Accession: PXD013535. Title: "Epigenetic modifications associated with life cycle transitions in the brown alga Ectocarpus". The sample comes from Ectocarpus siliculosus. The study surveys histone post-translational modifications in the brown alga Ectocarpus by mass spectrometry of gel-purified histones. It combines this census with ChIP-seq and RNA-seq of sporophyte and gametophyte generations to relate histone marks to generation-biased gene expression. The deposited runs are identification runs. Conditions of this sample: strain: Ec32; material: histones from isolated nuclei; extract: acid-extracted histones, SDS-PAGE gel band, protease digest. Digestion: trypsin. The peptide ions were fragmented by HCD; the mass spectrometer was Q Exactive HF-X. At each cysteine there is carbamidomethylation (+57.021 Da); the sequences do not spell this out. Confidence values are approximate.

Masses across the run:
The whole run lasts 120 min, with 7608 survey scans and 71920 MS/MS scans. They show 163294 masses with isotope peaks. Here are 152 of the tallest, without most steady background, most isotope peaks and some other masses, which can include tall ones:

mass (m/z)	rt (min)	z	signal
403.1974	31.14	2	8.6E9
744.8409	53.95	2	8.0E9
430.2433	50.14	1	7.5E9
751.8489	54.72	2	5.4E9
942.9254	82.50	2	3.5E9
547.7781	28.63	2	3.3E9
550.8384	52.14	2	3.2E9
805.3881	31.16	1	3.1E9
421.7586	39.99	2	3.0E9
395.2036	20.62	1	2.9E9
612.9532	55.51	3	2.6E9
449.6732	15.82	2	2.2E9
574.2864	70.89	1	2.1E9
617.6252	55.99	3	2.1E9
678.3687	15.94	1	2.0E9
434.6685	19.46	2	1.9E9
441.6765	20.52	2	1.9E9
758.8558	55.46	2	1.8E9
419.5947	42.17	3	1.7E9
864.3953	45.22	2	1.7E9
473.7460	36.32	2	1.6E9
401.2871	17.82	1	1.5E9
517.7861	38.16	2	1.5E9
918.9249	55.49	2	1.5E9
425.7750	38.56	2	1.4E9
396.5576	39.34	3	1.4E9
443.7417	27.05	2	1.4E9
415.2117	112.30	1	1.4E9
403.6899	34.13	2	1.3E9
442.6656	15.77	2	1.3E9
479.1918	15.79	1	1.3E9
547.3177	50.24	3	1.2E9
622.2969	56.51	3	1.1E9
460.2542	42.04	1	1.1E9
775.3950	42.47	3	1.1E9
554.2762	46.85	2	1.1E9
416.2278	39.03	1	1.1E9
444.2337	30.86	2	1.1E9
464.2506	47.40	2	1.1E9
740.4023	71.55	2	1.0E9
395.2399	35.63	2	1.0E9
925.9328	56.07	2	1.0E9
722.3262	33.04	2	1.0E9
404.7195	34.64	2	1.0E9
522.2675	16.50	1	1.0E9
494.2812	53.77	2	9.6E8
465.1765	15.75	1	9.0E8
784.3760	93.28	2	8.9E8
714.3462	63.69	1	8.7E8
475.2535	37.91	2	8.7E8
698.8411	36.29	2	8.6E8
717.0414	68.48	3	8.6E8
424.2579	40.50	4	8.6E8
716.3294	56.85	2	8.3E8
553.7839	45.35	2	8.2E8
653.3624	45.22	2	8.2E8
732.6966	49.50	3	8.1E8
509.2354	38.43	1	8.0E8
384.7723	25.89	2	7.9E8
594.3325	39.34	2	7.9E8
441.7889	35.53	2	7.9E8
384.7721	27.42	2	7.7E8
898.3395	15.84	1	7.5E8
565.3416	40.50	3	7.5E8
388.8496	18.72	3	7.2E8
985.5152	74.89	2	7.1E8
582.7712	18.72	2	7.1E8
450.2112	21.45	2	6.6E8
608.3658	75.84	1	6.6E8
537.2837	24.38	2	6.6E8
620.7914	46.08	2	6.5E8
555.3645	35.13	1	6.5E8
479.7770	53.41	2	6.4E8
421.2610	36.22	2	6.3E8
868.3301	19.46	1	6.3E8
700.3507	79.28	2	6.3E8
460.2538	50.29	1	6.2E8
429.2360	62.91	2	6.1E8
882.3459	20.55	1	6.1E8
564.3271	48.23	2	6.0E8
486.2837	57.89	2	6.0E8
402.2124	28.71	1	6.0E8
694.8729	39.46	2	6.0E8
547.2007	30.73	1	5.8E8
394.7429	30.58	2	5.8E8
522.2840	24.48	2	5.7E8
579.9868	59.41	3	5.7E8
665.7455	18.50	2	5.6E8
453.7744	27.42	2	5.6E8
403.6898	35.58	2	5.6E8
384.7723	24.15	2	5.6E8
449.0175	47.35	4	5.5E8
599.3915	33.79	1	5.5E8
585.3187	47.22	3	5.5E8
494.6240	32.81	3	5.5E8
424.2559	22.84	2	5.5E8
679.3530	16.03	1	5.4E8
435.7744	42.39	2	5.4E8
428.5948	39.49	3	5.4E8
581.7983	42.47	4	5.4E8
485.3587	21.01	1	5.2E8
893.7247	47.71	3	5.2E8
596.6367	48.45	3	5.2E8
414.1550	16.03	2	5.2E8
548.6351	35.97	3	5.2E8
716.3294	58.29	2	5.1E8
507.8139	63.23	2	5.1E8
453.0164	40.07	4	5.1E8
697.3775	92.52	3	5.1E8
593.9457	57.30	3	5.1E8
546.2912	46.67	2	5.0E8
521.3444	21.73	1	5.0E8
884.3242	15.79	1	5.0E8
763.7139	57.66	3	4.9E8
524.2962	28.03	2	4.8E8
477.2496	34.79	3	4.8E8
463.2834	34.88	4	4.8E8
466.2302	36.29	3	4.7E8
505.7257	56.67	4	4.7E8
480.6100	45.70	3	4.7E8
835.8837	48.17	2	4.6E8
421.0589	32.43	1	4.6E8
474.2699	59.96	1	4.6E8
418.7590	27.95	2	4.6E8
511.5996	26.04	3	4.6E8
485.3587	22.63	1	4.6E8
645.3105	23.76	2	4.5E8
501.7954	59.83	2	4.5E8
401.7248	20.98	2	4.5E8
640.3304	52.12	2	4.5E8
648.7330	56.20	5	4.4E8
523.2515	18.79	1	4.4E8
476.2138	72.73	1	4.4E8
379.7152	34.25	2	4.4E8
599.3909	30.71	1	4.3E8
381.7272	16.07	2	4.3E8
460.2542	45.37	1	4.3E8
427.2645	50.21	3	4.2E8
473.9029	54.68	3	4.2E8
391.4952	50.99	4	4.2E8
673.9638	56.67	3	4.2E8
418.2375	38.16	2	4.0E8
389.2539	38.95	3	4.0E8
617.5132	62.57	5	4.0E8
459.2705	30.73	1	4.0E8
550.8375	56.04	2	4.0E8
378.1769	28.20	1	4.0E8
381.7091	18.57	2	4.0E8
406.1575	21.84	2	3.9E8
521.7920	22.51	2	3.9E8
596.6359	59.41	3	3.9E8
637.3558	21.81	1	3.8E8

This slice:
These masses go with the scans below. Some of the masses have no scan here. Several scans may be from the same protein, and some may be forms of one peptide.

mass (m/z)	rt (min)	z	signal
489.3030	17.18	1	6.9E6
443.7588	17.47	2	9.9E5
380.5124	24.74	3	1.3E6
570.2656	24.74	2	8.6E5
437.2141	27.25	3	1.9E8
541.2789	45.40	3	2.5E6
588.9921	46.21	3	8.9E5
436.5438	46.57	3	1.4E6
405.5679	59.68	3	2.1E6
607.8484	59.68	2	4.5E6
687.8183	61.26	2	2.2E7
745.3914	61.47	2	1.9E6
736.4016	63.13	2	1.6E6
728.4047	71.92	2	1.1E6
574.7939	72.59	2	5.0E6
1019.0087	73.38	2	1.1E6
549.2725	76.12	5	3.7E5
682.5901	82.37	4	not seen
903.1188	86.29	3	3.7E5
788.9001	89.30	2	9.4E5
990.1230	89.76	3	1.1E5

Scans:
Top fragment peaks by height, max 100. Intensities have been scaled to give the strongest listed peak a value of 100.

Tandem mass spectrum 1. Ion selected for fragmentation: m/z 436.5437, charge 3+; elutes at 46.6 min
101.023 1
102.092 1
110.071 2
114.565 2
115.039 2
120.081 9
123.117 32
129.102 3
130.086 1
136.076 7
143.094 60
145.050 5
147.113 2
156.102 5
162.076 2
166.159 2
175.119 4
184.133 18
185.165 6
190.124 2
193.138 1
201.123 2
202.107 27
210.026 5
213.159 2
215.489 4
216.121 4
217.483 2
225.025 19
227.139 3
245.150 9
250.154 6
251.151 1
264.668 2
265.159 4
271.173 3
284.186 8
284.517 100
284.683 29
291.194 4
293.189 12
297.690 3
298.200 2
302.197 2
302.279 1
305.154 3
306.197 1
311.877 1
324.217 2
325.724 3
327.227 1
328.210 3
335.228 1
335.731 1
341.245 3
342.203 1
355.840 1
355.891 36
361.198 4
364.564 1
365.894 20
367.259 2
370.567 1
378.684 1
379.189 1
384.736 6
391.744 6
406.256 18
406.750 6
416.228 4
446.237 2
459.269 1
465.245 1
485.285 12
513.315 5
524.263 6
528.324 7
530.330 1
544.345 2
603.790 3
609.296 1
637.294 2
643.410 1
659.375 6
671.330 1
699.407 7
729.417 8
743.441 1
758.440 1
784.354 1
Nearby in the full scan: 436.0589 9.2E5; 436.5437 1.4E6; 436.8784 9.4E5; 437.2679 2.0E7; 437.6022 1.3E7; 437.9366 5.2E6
Identified fragments: 175.119 = y1 +R; 361.198 = y2 +W; 524.263 = y3 +Y; 671.330 = y4 +F; 603.790 = y8(2+); 637.294 = b5; 784.354 = b6 +F; 609.296 = a5; 120.081 = F immonium; 136.076 = Y immonium
Shortlist:
1) TSREYFYWR: 0.90

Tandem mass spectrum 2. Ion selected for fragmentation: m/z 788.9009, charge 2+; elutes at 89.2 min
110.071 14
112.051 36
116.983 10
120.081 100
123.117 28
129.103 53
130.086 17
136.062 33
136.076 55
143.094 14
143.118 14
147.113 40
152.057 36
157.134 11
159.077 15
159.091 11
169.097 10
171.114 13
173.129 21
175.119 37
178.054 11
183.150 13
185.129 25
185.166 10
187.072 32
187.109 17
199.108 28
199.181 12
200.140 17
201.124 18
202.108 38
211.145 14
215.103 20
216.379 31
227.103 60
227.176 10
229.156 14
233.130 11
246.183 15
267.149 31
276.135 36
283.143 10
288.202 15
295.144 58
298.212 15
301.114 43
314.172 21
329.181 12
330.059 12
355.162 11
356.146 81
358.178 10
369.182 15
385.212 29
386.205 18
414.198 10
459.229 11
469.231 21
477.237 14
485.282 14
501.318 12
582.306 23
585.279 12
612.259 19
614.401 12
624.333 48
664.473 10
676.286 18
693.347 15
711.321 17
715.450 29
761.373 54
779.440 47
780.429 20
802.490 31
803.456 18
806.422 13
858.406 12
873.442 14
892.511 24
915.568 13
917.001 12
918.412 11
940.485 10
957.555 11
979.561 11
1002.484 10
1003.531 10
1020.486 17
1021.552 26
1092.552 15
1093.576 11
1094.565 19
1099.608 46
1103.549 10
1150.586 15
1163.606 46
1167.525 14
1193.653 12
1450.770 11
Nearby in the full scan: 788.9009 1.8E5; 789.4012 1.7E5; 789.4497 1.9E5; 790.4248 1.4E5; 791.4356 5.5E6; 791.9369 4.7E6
Identified fragments: 175.119 = y1 +R; 693.347 = y5; 477.237 = y7(2+) +M(+15.99)I; 1163.606 = y9 +PL; 582.306 = y9(2+); 187.072 = b2 +GE; 301.114 = b3 +N; 414.198 = b4 +L; 624.333 = b6 +PL; 1099.608 = y9-CH4SO; 159.077 = a2; 386.205 = a4; 120.081 = F immonium; 159.091 = W immonium
Shortlist:
1) GENLPLM(+15.99)IFANWR: 0.99

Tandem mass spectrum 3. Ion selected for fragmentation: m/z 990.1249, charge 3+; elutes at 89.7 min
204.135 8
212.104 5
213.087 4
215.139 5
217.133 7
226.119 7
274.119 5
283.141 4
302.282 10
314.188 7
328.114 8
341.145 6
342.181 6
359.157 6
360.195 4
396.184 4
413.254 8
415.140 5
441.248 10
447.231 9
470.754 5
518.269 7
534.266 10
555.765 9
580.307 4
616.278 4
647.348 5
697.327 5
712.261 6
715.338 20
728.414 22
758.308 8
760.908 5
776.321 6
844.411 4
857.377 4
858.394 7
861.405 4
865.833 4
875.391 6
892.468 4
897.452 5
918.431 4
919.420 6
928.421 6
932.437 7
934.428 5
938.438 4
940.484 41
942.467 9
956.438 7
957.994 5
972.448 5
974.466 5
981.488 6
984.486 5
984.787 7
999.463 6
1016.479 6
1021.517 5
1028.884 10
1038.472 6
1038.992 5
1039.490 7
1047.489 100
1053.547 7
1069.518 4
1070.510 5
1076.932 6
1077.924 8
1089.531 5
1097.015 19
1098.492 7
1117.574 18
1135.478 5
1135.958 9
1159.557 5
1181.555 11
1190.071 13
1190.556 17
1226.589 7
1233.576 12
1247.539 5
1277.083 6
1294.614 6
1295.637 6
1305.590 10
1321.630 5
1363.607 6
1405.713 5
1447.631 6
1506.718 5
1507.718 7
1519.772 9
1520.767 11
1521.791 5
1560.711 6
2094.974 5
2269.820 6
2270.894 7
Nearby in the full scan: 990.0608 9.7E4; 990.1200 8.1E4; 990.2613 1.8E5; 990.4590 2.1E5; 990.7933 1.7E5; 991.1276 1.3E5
Identified fragments: 204.135 = y2 +GK; 447.231 = y4 +GW; 534.266 = y5 +S; 647.348 = y6 +L; 1047.489 = y18(2+); 1097.015 = y19(2+) +V; 1190.071 = y20(2+) +W; 1233.576 = y21(2+) +S; 1277.083 = y22(2+) +S; 1305.590 = y23(2+) +G; 359.157 = b4; 776.321 = b8; 875.391 = b9 +V; 972.448 = b10 +P; 1038.472 = y18-H2O(2+); 1038.992 = y18-NH3(2+); 1181.555 = y20-NH3(2+); 226.119 = b3-H2O; 341.145 = b4-H2O; 758.308 = b8-H2O; 857.377 = b9-H2O; 1039.490 = y18-NH3(2+) iso1
Shortlist:
1) VGSDGSSWVPGFFDRGSYQEYLSGWGK: 0.90

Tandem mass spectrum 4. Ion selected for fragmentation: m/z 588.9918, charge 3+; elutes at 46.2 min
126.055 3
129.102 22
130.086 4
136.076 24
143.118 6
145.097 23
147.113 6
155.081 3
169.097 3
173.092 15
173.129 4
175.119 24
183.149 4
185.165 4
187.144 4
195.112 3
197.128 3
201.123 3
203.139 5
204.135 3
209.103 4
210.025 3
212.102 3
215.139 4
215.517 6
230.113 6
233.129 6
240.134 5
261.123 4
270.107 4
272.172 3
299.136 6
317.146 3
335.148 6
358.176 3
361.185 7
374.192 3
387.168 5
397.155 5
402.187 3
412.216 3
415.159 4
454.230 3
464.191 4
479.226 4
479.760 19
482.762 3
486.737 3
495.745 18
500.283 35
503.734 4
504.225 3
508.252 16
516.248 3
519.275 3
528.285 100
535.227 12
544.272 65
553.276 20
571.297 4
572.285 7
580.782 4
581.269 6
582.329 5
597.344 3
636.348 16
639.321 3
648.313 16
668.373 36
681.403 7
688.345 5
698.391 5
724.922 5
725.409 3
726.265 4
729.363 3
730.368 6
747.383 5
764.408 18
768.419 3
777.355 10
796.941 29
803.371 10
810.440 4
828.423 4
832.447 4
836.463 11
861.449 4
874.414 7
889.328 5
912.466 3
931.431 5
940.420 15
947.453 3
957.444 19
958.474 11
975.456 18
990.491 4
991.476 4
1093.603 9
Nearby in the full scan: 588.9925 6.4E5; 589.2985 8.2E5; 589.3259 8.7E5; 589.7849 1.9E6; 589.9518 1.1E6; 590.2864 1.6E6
Identified fragments: 175.119 = y1 +R; 500.283 = y4 +PVE; 668.373 = y12(2+); 724.922 = y13(2+) +L; 796.941 = y15(2+) +GS; 173.092 = b2 +TA; 230.113 = b3 +G; 317.146 = b4 +S; 155.081 = b2-H2O; 212.102 = b3-H2O; 299.136 = b4-H2O; 412.216 = b5-H2O; 836.463 = b9-NH3; 145.097 = a2
Shortlist:
1) TAGSLPVARPVTDPVER: 0.99

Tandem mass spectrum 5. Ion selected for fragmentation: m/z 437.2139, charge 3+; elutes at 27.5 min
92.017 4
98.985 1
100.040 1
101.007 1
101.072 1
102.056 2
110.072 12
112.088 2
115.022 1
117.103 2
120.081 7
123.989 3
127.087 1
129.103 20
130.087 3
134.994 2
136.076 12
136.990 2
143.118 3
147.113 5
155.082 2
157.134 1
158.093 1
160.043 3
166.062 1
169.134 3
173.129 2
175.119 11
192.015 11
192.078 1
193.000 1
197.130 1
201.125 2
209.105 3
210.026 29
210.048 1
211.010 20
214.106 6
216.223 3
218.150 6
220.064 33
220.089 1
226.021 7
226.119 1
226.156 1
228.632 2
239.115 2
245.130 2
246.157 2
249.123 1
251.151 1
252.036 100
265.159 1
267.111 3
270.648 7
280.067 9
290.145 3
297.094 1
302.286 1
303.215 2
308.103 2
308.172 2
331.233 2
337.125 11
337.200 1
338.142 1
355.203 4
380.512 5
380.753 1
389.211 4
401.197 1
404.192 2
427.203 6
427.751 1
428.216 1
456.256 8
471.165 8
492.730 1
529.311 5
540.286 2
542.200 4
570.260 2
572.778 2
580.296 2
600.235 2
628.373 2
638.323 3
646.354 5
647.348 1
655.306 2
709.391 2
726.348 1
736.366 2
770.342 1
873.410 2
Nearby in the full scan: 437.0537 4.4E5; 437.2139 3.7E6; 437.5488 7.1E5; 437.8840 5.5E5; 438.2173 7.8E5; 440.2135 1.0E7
Identified fragments: 175.119 = y1 +R; 290.145 = y2 +D; 427.203 = y3 +H; 214.106 = y3(2+); 540.286 = y4 +L; 270.648 = y4(2+); 655.306 = y5 +D; 726.348 = y6 +A; 873.410 = y7 +F; 570.260 = y9(2+) +HE; 380.512 = y9(3+); 404.192 = y10(3+) +A; 308.172 = b3 +VAH; 770.342 = b7; 158.093 = y1-NH3; 428.216 = y7-H2O(2+); 492.730 = y8-H2O(2+); 143.118 = a2; 102.056 = E immonium; 110.072 = H immonium; 120.081 = F immonium
Shortlist:
1) VAHEFADLHDR: 0.90

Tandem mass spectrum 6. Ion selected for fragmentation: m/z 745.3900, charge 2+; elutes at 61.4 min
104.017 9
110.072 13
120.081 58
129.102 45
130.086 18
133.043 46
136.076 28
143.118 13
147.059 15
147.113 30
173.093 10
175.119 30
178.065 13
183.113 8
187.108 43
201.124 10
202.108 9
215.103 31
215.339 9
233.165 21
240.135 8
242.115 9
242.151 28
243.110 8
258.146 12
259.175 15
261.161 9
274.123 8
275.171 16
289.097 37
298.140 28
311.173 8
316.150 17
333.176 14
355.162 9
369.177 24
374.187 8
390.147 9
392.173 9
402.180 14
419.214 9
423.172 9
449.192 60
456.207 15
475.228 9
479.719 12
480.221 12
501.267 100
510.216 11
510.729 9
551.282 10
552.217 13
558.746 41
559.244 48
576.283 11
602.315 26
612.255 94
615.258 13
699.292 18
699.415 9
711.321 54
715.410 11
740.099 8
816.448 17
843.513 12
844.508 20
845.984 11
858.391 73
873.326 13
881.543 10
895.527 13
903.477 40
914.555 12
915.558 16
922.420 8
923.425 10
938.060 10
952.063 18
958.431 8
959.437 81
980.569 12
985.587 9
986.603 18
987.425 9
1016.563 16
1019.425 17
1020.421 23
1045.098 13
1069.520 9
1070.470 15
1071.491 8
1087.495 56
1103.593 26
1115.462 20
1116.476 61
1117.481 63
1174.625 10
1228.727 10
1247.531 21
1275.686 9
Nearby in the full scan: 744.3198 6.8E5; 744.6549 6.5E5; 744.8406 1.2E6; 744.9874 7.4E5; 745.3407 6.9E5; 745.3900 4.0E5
Identified fragments: 147.113 = y1 +K; 275.171 = y2 +Q; 501.267 = y4 +PE; 602.315 = y5 +T; 816.448 = y7 +TL; 903.477 = y8 +S; 1016.563 = y9 +L; 1103.593 = y10 +S; 1174.625 = y11 +A; 1275.686 = y12 +T; 215.103 = b2 +DV; 316.150 = b3 +T; 129.102 = y1-H2O; 130.086 = y1-NH3; 258.146 = y2-NH3; 298.140 = b3-H2O; 369.177 = b4-H2O; 456.207 = b5-H2O; 187.108 = a2; 355.162 = internal PEQ
Shortlist:
1) DVTASLSTLTPEQK: 0.99

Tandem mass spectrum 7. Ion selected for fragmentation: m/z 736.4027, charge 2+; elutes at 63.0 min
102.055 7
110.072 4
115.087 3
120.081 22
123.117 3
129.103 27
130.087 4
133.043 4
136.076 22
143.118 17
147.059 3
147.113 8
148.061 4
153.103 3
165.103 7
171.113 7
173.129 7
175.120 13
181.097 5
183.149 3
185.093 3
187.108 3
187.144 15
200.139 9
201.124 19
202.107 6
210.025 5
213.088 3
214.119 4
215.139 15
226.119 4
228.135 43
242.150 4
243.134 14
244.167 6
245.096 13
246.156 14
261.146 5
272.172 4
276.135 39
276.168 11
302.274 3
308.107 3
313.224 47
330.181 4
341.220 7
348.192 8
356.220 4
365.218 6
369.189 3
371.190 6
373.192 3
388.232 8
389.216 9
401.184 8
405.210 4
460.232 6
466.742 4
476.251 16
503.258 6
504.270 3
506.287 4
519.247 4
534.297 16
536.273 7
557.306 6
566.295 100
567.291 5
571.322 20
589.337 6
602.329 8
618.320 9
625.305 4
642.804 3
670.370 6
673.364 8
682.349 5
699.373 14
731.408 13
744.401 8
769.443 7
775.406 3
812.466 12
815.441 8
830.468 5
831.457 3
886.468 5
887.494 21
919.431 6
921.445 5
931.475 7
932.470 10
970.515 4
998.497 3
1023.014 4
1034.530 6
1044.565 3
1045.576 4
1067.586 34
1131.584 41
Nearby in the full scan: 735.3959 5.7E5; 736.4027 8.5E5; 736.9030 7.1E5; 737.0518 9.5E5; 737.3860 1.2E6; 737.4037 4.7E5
Identified fragments: 175.120 = y1 +R; 276.168 = y2 +T; 405.210 = y3 +E; 618.320 = y5 +NV; 731.408 = y6 +I; 830.468 = y7 +V; 887.494 = y8 +G; 1034.530 = y9 +M(+15.99); 1131.584 = y10 +P; 566.295 = y10(2+); 171.113 = b2 +IG; 228.135 = b3 +G; 341.220 = b4 +I; 1067.586 = b11; 812.466 = y7-H2O; 534.297 = y10-CH4SO(2+); 153.103 = b2-H2O; 567.291 = b6-H2O; 143.118 = a2; 200.139 = a3; 313.224 = a4; 401.184 = internal PM(+15.99)GV; 102.055 = E immonium
Shortlist:
1) IGGIPM(+15.99)GVINVETR: 0.99
Apparently also in the isolation window: M(+15.99)GRVPLVNDGDNLIQPIDAR [z=3] - 246.156 = y2; 460.232 = b4; 571.322 = y5; 670.370 = b6; 769.443 = b7

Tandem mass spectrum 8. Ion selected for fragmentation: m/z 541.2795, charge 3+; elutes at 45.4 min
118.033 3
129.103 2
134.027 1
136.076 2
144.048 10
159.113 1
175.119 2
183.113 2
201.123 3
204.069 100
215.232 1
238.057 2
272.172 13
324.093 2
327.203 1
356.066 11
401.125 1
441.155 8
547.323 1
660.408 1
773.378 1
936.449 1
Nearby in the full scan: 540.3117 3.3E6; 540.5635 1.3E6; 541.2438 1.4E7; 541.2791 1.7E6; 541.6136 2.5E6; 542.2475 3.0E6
Identified fragments: 175.119 = y1 +R; 272.172 = y2 +P; 201.123 = a2; 136.076 = Y immonium
Shortlist:
1) EVSVYPTKAPYDPR: 0.25

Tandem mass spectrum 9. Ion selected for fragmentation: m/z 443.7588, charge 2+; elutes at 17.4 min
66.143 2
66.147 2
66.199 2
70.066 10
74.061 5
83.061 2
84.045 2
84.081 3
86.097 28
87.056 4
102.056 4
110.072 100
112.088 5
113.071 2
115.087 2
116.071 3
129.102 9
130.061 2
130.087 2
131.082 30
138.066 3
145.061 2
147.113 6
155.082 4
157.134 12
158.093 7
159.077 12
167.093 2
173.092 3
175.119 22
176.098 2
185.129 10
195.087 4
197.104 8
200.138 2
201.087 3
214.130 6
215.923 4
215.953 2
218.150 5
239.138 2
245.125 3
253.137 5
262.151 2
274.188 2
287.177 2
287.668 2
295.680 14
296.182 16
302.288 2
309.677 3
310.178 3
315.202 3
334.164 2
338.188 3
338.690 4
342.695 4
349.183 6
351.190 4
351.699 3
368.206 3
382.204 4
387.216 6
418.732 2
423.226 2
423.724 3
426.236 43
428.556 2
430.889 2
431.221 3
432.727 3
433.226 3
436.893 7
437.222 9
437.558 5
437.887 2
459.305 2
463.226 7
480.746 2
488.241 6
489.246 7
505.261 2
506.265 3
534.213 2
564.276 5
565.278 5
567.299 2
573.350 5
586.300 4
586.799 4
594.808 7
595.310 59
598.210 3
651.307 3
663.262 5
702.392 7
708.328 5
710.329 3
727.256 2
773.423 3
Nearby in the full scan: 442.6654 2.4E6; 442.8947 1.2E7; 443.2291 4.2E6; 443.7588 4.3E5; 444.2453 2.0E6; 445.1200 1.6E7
Identified fragments: 147.113 = y1 +K; 459.305 = y4 +GVR; 573.350 = y5 +N; 287.177 = y5(2+); 702.392 = y6 +E; 351.699 = y6(2+); 773.423 = y7 +A; 387.216 = y7(2+); 185.129 = b2 +LA; 129.102 = y1-H2O; 130.087 = y1-NH3; 342.695 = y6-H2O(2+); 157.134 = a2; 84.045 = E-H2O immonium; 84.081 = K-NH3 immonium; 86.097 = L/I immonium; 87.056 = N immonium; 102.056 = E immonium; 112.088 = R-NH3 immonium
Shortlist:
1) LAENGVRK: 0.90
Apparently also in the isolation window: HGRPGIGSTNSSR [z=3] - 175.119 = y1; 195.087 = b2; 262.151 = y2; 349.183 = y3; 351.190 = b3; 463.226 = y4; 505.261 = b5; 564.276 = y5; 651.307 = y6; 708.328 = y7

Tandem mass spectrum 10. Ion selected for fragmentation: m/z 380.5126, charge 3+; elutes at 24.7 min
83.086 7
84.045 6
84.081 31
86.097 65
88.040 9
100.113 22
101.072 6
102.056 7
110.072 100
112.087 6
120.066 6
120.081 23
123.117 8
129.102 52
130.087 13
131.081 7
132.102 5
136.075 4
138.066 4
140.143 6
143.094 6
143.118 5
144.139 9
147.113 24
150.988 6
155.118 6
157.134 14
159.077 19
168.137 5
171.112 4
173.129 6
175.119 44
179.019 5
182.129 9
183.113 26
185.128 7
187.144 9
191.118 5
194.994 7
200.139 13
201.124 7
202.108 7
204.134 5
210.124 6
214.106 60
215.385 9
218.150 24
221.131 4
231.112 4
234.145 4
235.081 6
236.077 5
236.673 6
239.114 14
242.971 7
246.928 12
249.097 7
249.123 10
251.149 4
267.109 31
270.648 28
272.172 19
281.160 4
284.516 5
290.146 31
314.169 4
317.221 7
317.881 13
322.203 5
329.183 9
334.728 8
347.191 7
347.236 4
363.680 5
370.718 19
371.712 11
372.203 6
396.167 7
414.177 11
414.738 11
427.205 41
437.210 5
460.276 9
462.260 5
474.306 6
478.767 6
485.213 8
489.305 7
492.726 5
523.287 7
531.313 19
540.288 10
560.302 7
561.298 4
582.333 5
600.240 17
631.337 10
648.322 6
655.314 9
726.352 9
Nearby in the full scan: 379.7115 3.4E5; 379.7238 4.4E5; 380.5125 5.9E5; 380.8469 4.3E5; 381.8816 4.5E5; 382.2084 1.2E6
Relative to scan 5, the neutral mass is about 170.10 Da lighter. Recurring here: that scan's y1, y2, y3, y3(2+), y4, y4(2+), y5 and y6. Moved by the same mass: that scan's b7 to 600.240 (b5 here).
Identified fragments: 175.119 = y1 +R; 290.146 = y2 +D; 427.205 = y3 +H; 214.106 = y3(2+); 540.288 = y4 +L; 270.648 = y4(2+); 655.314 = y5 +D; 726.352 = y6 +A; 363.680 = y6(2+); 437.210 = y7(2+) +F; 267.109 = b2 +HE; 414.177 = b3 +F; 485.213 = b4 +A; 600.240 = b5 +D; 492.726 = y8-H2O(2+); 249.097 = b2-H2O; 396.167 = b3-H2O; 239.114 = a2; 251.149 = internal LH; 84.045 = E-H2O immonium; 86.097 = L/I immonium; 88.040 = D immonium; 102.056 = E immonium; 110.072 = H immonium; 112.087 = R-NH3 immonium; 120.081 = F immonium
Shortlist:
1) HEFADLHDR: 0.99

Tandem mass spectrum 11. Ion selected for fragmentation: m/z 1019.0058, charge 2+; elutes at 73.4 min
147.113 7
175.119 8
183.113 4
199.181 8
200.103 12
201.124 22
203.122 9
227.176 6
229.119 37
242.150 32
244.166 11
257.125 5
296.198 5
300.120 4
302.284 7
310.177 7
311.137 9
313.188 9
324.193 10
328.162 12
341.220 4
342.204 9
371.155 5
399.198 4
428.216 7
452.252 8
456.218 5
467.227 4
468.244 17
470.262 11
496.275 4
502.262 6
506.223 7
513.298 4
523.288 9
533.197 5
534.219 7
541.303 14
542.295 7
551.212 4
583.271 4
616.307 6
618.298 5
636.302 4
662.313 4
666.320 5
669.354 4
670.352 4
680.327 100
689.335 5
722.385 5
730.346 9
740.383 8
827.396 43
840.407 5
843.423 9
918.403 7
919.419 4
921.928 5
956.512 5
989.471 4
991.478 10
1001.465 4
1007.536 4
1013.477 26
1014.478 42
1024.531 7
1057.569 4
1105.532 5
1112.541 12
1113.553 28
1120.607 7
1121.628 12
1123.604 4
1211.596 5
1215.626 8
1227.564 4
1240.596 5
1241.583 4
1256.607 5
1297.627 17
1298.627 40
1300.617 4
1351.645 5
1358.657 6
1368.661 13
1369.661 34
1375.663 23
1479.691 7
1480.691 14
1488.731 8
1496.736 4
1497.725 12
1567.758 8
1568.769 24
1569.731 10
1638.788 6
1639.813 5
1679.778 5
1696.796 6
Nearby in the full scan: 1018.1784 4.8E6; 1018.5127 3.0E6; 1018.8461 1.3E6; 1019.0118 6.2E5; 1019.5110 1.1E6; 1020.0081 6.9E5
Identified fragments: 147.113 = y1 +K; 310.177 = y2 +Y; 468.244 = y4 +SA; 583.271 = y5 +D; 680.327 = y6 +P; 827.396 = y7 +F; 1013.477 = y8 +W; 1112.541 = y9 +V; 1240.596 = y10 +Q; 1297.627 = y11 +G; 1368.661 = y12 +A; 1496.736 = y13 +Q; 1567.758 = y14 +A; 229.119 = b2 +EV; 342.204 = b3 +I; 470.262 = b4 +Q; 541.303 = b5 +A; 669.354 = b6 +Q; 1024.531 = b10; 662.313 = y6-H2O; 1351.645 = y12-NH3; 1479.691 = y13-NH3; 324.193 = b3-H2O; 452.252 = b4-H2O; 523.288 = b5-H2O; 722.385 = b7-H2O; 1638.788 = b15-H2O; 201.124 = a2; 200.103 = internal QA; 242.150 = internal IQ; 257.125 = internal QAG; 300.120 = internal PDS; 313.188 = internal IQA; 328.162 = internal QAQ; 341.220 = internal VIQ; 371.155 = internal PDSA; 399.198 = internal QAQA; 534.219 = internal PDSAY
Shortlist:
1) EVIQAQAGQVWFPDSAYK: 0.99

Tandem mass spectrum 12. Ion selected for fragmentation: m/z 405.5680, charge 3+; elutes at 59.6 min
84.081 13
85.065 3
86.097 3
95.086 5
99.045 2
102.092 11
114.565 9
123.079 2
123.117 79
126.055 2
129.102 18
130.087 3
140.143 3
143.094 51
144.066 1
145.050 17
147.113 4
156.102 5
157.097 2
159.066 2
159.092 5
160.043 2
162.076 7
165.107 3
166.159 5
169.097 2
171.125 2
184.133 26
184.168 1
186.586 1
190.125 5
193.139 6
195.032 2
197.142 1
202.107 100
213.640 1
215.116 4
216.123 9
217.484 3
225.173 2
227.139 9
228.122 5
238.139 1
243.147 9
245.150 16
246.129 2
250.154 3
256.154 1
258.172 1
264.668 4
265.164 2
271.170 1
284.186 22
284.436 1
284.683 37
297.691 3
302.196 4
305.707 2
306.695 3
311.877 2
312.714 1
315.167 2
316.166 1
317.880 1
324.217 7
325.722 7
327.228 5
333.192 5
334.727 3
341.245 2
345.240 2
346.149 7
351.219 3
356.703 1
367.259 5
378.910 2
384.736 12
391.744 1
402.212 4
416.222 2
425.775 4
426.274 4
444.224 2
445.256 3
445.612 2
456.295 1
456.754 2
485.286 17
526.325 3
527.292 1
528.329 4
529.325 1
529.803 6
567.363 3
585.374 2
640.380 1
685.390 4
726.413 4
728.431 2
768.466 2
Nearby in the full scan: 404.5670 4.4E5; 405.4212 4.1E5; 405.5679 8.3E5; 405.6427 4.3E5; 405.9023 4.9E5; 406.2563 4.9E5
Identified fragments: 147.113 = y1 +K; 333.192 = y2 +W; 529.803 = y8(2+); 157.097 = b2 +GV; 527.292 = b5 +VRD; 640.380 = b6 +I; 130.087 = y1-NH3; 316.166 = y2-NH3; 444.224 = y3-H2O; 129.102 = a2; 84.081 = K-NH3 immonium; 86.097 = L/I immonium; 159.092 = W immonium
Shortlist:
1) GVVRDILEWK: 0.90

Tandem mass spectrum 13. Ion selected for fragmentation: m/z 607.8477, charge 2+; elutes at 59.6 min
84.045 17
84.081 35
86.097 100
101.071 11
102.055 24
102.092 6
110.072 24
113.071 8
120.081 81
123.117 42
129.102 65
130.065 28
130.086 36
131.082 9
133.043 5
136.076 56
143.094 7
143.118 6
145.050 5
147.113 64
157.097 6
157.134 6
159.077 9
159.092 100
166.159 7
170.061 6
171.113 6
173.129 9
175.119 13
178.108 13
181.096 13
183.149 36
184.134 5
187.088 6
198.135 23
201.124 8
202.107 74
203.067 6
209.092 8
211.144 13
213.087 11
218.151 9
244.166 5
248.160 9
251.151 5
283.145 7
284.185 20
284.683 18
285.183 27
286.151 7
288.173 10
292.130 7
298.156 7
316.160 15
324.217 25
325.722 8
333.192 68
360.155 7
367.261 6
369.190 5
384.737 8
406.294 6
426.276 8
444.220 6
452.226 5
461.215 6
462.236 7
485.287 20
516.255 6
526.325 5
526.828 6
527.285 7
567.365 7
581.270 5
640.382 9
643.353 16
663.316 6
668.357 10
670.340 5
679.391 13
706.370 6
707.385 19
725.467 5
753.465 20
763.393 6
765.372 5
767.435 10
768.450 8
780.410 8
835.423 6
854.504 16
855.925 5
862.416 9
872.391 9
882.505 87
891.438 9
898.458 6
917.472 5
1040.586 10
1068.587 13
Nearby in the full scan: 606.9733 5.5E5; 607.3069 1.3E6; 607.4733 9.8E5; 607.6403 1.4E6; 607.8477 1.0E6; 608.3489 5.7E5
The same neutral mass as scan 12, at another charge and at about the same time. The peaks in common include that scan's b2, b6, y1 and y2.
Identified fragments: 147.113 = y1 +K; 333.192 = y2 +W; 462.236 = y3 +E; 157.097 = b2 +GV; 640.382 = b6; 753.465 = b7 +L; 882.505 = b8 +E; 1068.587 = b9 +W; 130.086 = y1-NH3; 1040.586 = y8-H2O; 129.102 = a2; 725.467 = a7; 84.045 = E-H2O immonium; 84.081 = K-NH3 immonium; 86.097 = L/I immonium; 102.055 = E immonium; 159.092 = W immonium
Shortlist:
1) GVVRDILEWK: 0.99

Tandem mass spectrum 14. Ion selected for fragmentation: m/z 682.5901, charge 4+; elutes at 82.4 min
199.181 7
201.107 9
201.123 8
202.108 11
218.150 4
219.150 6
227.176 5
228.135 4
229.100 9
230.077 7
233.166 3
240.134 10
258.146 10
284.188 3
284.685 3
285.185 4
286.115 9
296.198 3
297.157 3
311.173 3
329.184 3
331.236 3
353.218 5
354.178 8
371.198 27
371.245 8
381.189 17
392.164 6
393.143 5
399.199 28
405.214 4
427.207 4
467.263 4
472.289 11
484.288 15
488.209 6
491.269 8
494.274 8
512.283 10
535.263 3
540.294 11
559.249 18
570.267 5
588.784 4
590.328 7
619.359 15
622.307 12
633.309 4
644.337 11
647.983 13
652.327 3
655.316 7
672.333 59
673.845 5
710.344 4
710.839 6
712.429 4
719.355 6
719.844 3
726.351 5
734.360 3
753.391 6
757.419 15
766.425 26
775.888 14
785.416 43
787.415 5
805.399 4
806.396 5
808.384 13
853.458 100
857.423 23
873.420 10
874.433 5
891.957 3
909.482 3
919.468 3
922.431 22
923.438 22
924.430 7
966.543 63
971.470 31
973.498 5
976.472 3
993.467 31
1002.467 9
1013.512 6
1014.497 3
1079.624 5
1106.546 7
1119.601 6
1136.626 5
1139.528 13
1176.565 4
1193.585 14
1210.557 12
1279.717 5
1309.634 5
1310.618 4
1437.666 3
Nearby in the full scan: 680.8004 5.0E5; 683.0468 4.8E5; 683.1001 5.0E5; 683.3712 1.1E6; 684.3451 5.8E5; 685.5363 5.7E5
Identified fragments: 427.207 = y3 +HDR; 540.294 = y4 +L; 655.316 = y5 +D; 726.351 = y6 +A; 873.420 = y7 +F; 1002.467 = y8 +E; 1139.528 = y9 +H; 570.267 = y9(2+); 1210.557 = y10 +A; 1309.634 = y11 +V; 719.355 = y12(2+) +Q; 775.888 = y13(2+) +L; 857.423 = y14(2+) +Y; 971.470 = y16(2+) +PM; 647.983 = y16(3+); 488.209 = b4; 559.249 = b5 +A; 672.333 = b6 +L; 785.416 = b7 +L; 1013.512 = b9 +PM; 1176.565 = b10 +Y; 588.784 = b10(2+); 710.344 = y12-H2O(2+); 710.839 = y12-NH3(2+); 644.337 = a6; 757.419 = a7; 392.164 = internal PMY; 405.214 = internal YLQ; 633.309 = internal PMYLQ
Shortlist:
1) SREDALLPMYLQVAHEFADLHDR picked at isotope +1: 0.99

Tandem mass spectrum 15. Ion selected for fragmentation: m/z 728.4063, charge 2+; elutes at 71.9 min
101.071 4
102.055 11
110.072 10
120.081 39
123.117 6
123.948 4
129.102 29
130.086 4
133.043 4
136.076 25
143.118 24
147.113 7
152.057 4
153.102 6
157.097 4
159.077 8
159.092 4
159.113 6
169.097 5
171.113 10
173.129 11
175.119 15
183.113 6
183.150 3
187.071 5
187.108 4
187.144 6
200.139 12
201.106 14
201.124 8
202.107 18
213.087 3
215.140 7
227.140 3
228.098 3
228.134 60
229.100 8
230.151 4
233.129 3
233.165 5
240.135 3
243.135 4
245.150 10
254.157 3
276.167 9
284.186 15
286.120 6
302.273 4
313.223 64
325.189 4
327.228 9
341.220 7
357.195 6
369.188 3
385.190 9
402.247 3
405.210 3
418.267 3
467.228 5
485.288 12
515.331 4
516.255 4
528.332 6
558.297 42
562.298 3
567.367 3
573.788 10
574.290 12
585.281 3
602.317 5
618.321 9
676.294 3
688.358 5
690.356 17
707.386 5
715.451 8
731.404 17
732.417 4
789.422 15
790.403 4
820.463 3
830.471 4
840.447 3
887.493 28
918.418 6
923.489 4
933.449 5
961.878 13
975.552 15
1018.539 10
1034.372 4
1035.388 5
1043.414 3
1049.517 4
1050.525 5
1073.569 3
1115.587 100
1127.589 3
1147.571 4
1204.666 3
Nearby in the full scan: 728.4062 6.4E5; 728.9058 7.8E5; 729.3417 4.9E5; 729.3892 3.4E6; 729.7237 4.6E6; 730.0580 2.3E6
Against scan 7, the neutral mass is about 15.99 Da lighter. The peaks in common include scan 7's b4, y1, y2, y3, y5, y6, y7 and y8. Moved by the same mass, divided by the ion's charge: scan 7's y9 to 1018.539, y10 to 1115.587, y10(2+) to 558.297.
Identified fragments: 175.119 = y1 +R; 276.167 = y2 +T; 405.210 = y3 +E; 618.321 = y5 +NV; 731.404 = y6 +I; 830.471 = y7 +V; 887.493 = y8 +G; 1018.539 = y9 +M; 1115.587 = y10 +P; 558.297 = y10(2+); 171.113 = b2 +IG; 228.134 = b3 +G; 341.220 = b4 +I; 153.102 = b2-H2O; 707.386 = b8-H2O; 143.118 = a2; 200.139 = a3; 313.223 = a4; 286.120 = internal PMG; 325.189 = internal GGIP; 385.190 = internal PMGV; 102.055 = E immonium
Shortlist:
1) IGGIPMGVINVETR: 0.99
Apparently also in the isolation window: GVASVTQIGNSVNAVVGATTANR [z=3] - 157.097 = b2; 562.298 = y5; 690.356 = y7; 789.422 = y8; 1073.569 = y11

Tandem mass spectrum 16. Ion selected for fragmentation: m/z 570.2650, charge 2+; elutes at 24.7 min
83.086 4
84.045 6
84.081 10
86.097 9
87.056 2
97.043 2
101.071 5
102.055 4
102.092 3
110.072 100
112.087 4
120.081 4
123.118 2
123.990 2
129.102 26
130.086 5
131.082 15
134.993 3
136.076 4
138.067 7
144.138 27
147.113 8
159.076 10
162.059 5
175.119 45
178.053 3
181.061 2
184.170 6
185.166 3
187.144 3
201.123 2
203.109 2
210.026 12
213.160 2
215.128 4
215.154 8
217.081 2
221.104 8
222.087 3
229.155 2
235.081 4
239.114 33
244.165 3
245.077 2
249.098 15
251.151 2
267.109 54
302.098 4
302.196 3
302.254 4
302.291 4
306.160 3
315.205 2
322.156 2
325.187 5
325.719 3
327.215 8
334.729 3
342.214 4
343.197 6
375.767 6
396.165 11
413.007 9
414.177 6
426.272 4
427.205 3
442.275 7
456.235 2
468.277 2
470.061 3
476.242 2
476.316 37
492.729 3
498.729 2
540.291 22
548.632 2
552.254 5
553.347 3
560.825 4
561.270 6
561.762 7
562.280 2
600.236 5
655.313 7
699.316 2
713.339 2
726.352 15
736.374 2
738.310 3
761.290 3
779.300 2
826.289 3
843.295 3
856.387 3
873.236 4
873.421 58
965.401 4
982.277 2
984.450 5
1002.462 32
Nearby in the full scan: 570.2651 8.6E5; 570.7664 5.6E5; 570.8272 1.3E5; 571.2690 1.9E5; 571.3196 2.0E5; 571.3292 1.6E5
Same neutral mass as scan 10, at another charge and at about the same time. Recurring here: scan 10's b2, b3, b5, y1, y3, y4, y5 and y6.
Identified fragments: 175.119 = y1 +R; 427.205 = y3 +HD; 540.291 = y4 +L; 655.313 = y5 +D; 726.352 = y6 +A; 873.421 = y7 +F; 1002.462 = y8 +E; 267.109 = b2 +HE; 414.177 = b3 +F; 600.236 = b5 +AD; 965.401 = b8 +LHD; 856.387 = y7-NH3; 984.450 = y8-H2O; 492.729 = y8-H2O(2+); 249.098 = b2-H2O; 396.165 = b3-H2O; 239.114 = a2; 251.151 = internal LH; 84.045 = E-H2O immonium; 86.097 = L/I immonium; 102.055 = E immonium; 110.072 = H immonium; 112.087 = R-NH3 immonium; 120.081 = F immonium
Shortlist:
1) HEFADLHDR: 0.99

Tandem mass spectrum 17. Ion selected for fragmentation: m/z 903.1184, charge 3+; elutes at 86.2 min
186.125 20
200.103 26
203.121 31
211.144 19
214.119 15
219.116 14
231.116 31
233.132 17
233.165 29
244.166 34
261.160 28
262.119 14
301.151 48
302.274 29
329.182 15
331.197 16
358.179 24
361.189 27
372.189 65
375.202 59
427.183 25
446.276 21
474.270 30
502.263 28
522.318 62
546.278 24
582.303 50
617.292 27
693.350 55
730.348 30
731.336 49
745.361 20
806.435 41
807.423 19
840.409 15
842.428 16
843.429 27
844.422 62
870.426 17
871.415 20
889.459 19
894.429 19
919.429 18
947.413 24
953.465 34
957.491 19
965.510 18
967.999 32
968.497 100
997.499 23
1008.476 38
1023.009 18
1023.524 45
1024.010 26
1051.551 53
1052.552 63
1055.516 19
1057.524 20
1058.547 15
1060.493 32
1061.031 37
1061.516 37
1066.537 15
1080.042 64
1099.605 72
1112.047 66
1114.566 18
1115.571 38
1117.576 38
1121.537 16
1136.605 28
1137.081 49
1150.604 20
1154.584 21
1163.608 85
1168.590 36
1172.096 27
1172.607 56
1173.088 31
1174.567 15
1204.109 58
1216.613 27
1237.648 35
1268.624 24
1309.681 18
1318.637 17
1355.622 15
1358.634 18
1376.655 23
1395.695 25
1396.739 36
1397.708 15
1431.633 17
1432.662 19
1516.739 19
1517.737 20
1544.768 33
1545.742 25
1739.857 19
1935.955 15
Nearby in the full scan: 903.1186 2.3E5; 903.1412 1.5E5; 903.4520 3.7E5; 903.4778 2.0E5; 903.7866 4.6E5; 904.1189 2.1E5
Relative to scan 2, the neutral mass is about 1130.55 Da heavier. The peaks in common include scan 2's y5, y9 and y9(2+). Moved by the same mass: that scan's b4 to 1544.768 (b14 here).
Identified fragments: 546.278 = y4; 693.350 = y5 +F; 806.435 = y6 +I; 953.465 = y7 +M(+15.99); 1066.537 = y8 +L; 1163.608 = y9 +P; 582.303 = y9(2+); 997.499 = y16(2+); 1112.047 = y18(2+) +ND; 1168.590 = y19(2+) +I; 1204.109 = y20(2+) +A; 301.151 = b3 +TAQ; 372.189 = b4 +A; 1544.768 = b14; 1099.605 = y9-CH4SO; 965.510 = y16-CH4SO(2+); 1080.042 = y18-CH4SO(2+); 358.179 = internal PLM(+15.99)
Shortlist:
1) TAQAINDFNRGENLPLM(+15.99)IFANWR: 0.99

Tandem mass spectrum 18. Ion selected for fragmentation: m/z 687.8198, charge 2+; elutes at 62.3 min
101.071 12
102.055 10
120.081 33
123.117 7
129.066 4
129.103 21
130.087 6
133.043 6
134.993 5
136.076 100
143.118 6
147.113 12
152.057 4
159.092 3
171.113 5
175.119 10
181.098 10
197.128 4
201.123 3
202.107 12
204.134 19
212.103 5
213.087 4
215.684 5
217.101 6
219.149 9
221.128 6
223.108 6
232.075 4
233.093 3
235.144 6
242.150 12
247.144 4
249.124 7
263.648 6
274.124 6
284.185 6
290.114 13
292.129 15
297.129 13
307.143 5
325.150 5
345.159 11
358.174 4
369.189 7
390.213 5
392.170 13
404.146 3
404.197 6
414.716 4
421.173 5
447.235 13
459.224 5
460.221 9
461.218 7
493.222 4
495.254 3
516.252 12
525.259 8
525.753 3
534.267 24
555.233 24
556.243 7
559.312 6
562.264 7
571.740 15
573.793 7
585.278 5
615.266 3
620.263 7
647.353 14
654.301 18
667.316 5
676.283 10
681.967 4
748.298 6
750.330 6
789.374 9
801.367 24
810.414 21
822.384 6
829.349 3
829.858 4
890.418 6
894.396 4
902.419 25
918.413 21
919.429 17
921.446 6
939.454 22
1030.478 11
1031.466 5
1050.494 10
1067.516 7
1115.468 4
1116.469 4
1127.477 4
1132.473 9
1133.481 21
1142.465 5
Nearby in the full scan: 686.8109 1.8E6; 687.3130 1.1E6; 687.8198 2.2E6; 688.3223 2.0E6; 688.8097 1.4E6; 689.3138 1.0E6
Relative to scan 3, the neutral mass is about 1593.73 Da lighter. The peaks in common include that scan's y2, y4, y5 and y6.
Identified fragments: 147.113 = y1 +K; 204.134 = y2 +G; 390.213 = y3 +W; 447.235 = y4 +G; 534.267 = y5 +S; 647.353 = y6 +L; 810.414 = y7 +Y; 939.454 = y8 +E; 1067.516 = y9 +Q; 129.103 = y1-H2O; 130.087 = y1-NH3; 516.252 = y5-H2O; 921.446 = y8-H2O; 1050.494 = y9-NH3; 525.259 = y9-H2O(2+); 525.753 = y9-NH3(2+); 290.114 = b3-H2O; 421.173 = internal YQE; 101.071 = Q immonium; 102.055 = E immonium; 136.076 = Y immonium; 159.092 = W immonium
Shortlist:
1) GSYQEYLSGWGK: 0.99

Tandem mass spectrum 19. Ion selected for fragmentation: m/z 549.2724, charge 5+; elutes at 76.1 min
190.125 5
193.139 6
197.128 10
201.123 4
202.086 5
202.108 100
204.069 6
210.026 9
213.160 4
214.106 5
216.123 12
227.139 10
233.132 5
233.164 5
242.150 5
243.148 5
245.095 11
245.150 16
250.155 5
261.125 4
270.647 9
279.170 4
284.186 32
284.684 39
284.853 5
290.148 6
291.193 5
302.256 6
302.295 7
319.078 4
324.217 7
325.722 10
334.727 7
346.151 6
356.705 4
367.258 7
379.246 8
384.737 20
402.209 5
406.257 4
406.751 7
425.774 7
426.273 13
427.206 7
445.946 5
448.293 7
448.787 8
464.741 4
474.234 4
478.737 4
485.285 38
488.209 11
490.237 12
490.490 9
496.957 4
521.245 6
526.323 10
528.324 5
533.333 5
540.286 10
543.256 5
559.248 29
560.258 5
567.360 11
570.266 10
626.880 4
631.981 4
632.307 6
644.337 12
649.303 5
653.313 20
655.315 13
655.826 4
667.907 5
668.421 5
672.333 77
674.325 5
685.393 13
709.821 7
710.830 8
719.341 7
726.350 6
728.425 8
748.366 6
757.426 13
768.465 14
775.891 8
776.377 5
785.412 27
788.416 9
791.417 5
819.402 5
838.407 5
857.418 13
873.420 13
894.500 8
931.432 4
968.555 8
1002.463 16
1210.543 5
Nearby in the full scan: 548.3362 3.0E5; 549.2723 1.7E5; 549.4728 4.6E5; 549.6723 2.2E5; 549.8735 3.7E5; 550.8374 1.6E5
Compared with scan 5, this peptide measures about 1432.71 Da heavier. The peaks in common include scan 5's y3, y3(2+), y4, y4(2+), y5, y6, y7 and y9(2+).
Identified fragments: 290.148 = y2 +DR; 427.206 = y3 +H; 214.106 = y3(2+); 540.286 = y4 +L; 270.647 = y4(2+); 655.315 = y5 +D; 726.350 = y6 +A; 873.420 = y7 +F; 1002.463 = y8 +E; 570.266 = y9(2+) +H; 1210.543 = y10 +A; 719.341 = y12(2+) +QV; 775.891 = y13(2+) +L; 857.418 = y14(2+) +Y; 653.313 = y16(3+) +PM(+15.99); 488.209 = b4; 559.248 = b5 +A; 672.333 = b6 +L; 785.412 = b7 +L; 710.830 = y12-NH3(2+); 644.337 = a6; 521.245 = internal LPM(+15.99)Y; 649.303 = internal PM(+15.99)YLQ; 748.366 = internal PM(+15.99)YLQV
Shortlist:
1) SREDALLPM(+15.99)YLQVAHEFADLHDR: 0.99

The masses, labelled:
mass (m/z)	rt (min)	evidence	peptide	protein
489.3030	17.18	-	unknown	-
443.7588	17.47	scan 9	LAENGVRK	ACC
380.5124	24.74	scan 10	HEFADLHDR	ACC
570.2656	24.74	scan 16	HEFADLHDR	ACC
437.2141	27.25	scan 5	VAHEFADLHDR	ACC
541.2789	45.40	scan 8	EVSVYPTKAPYDPR (only a guess)	ACC, if the peptide is right
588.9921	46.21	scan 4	TAGSLPVARPVTDPVER	ACC
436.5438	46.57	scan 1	TSREYFYWR	ACC
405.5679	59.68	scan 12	GVVRDILEWK	ACC
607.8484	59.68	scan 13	GVVRDILEWK	ACC
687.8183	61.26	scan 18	GSYQEYLSGWGK	ACC
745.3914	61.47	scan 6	DVTASLSTLTPEQK	ACC
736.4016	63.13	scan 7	IGGIPM(+15.99)GVINVETR	ACC
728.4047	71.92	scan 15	IGGIPMGVINVETR	ACC
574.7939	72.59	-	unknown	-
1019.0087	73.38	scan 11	EVIQAQAGQVWFPDSAYK	ACC
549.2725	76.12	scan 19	SREDALLPM(+15.99)YLQVAHEFADLHDR	ACC
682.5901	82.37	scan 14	SREDALLPMYLQVAHEFADLHDR picked at isotope +1	ACC
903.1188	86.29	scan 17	TAQAINDFNRGENLPLM(+15.99)IFANWR	ACC
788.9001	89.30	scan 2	GENLPLM(+15.99)IFANWR	ACC
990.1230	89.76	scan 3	VGSDGSSWVPGFFDRGSYQEYLSGWGK	ACC

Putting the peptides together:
- Scans 1, 2, 3, 4, 5, 6, 7, 9, 10, 11, 12, 13, 14, 15, 16, 17, 18 and 19: 14 peptides of Acetyl-CoA carboxylase, partial (ACC, D7FZG6). These scans cover residues 647-663, 684-710, 719-732, 749-789, 911-933, 941-959, 964-971 and 1028-1041 of its 1048 residues. Scan 8 may belong here too.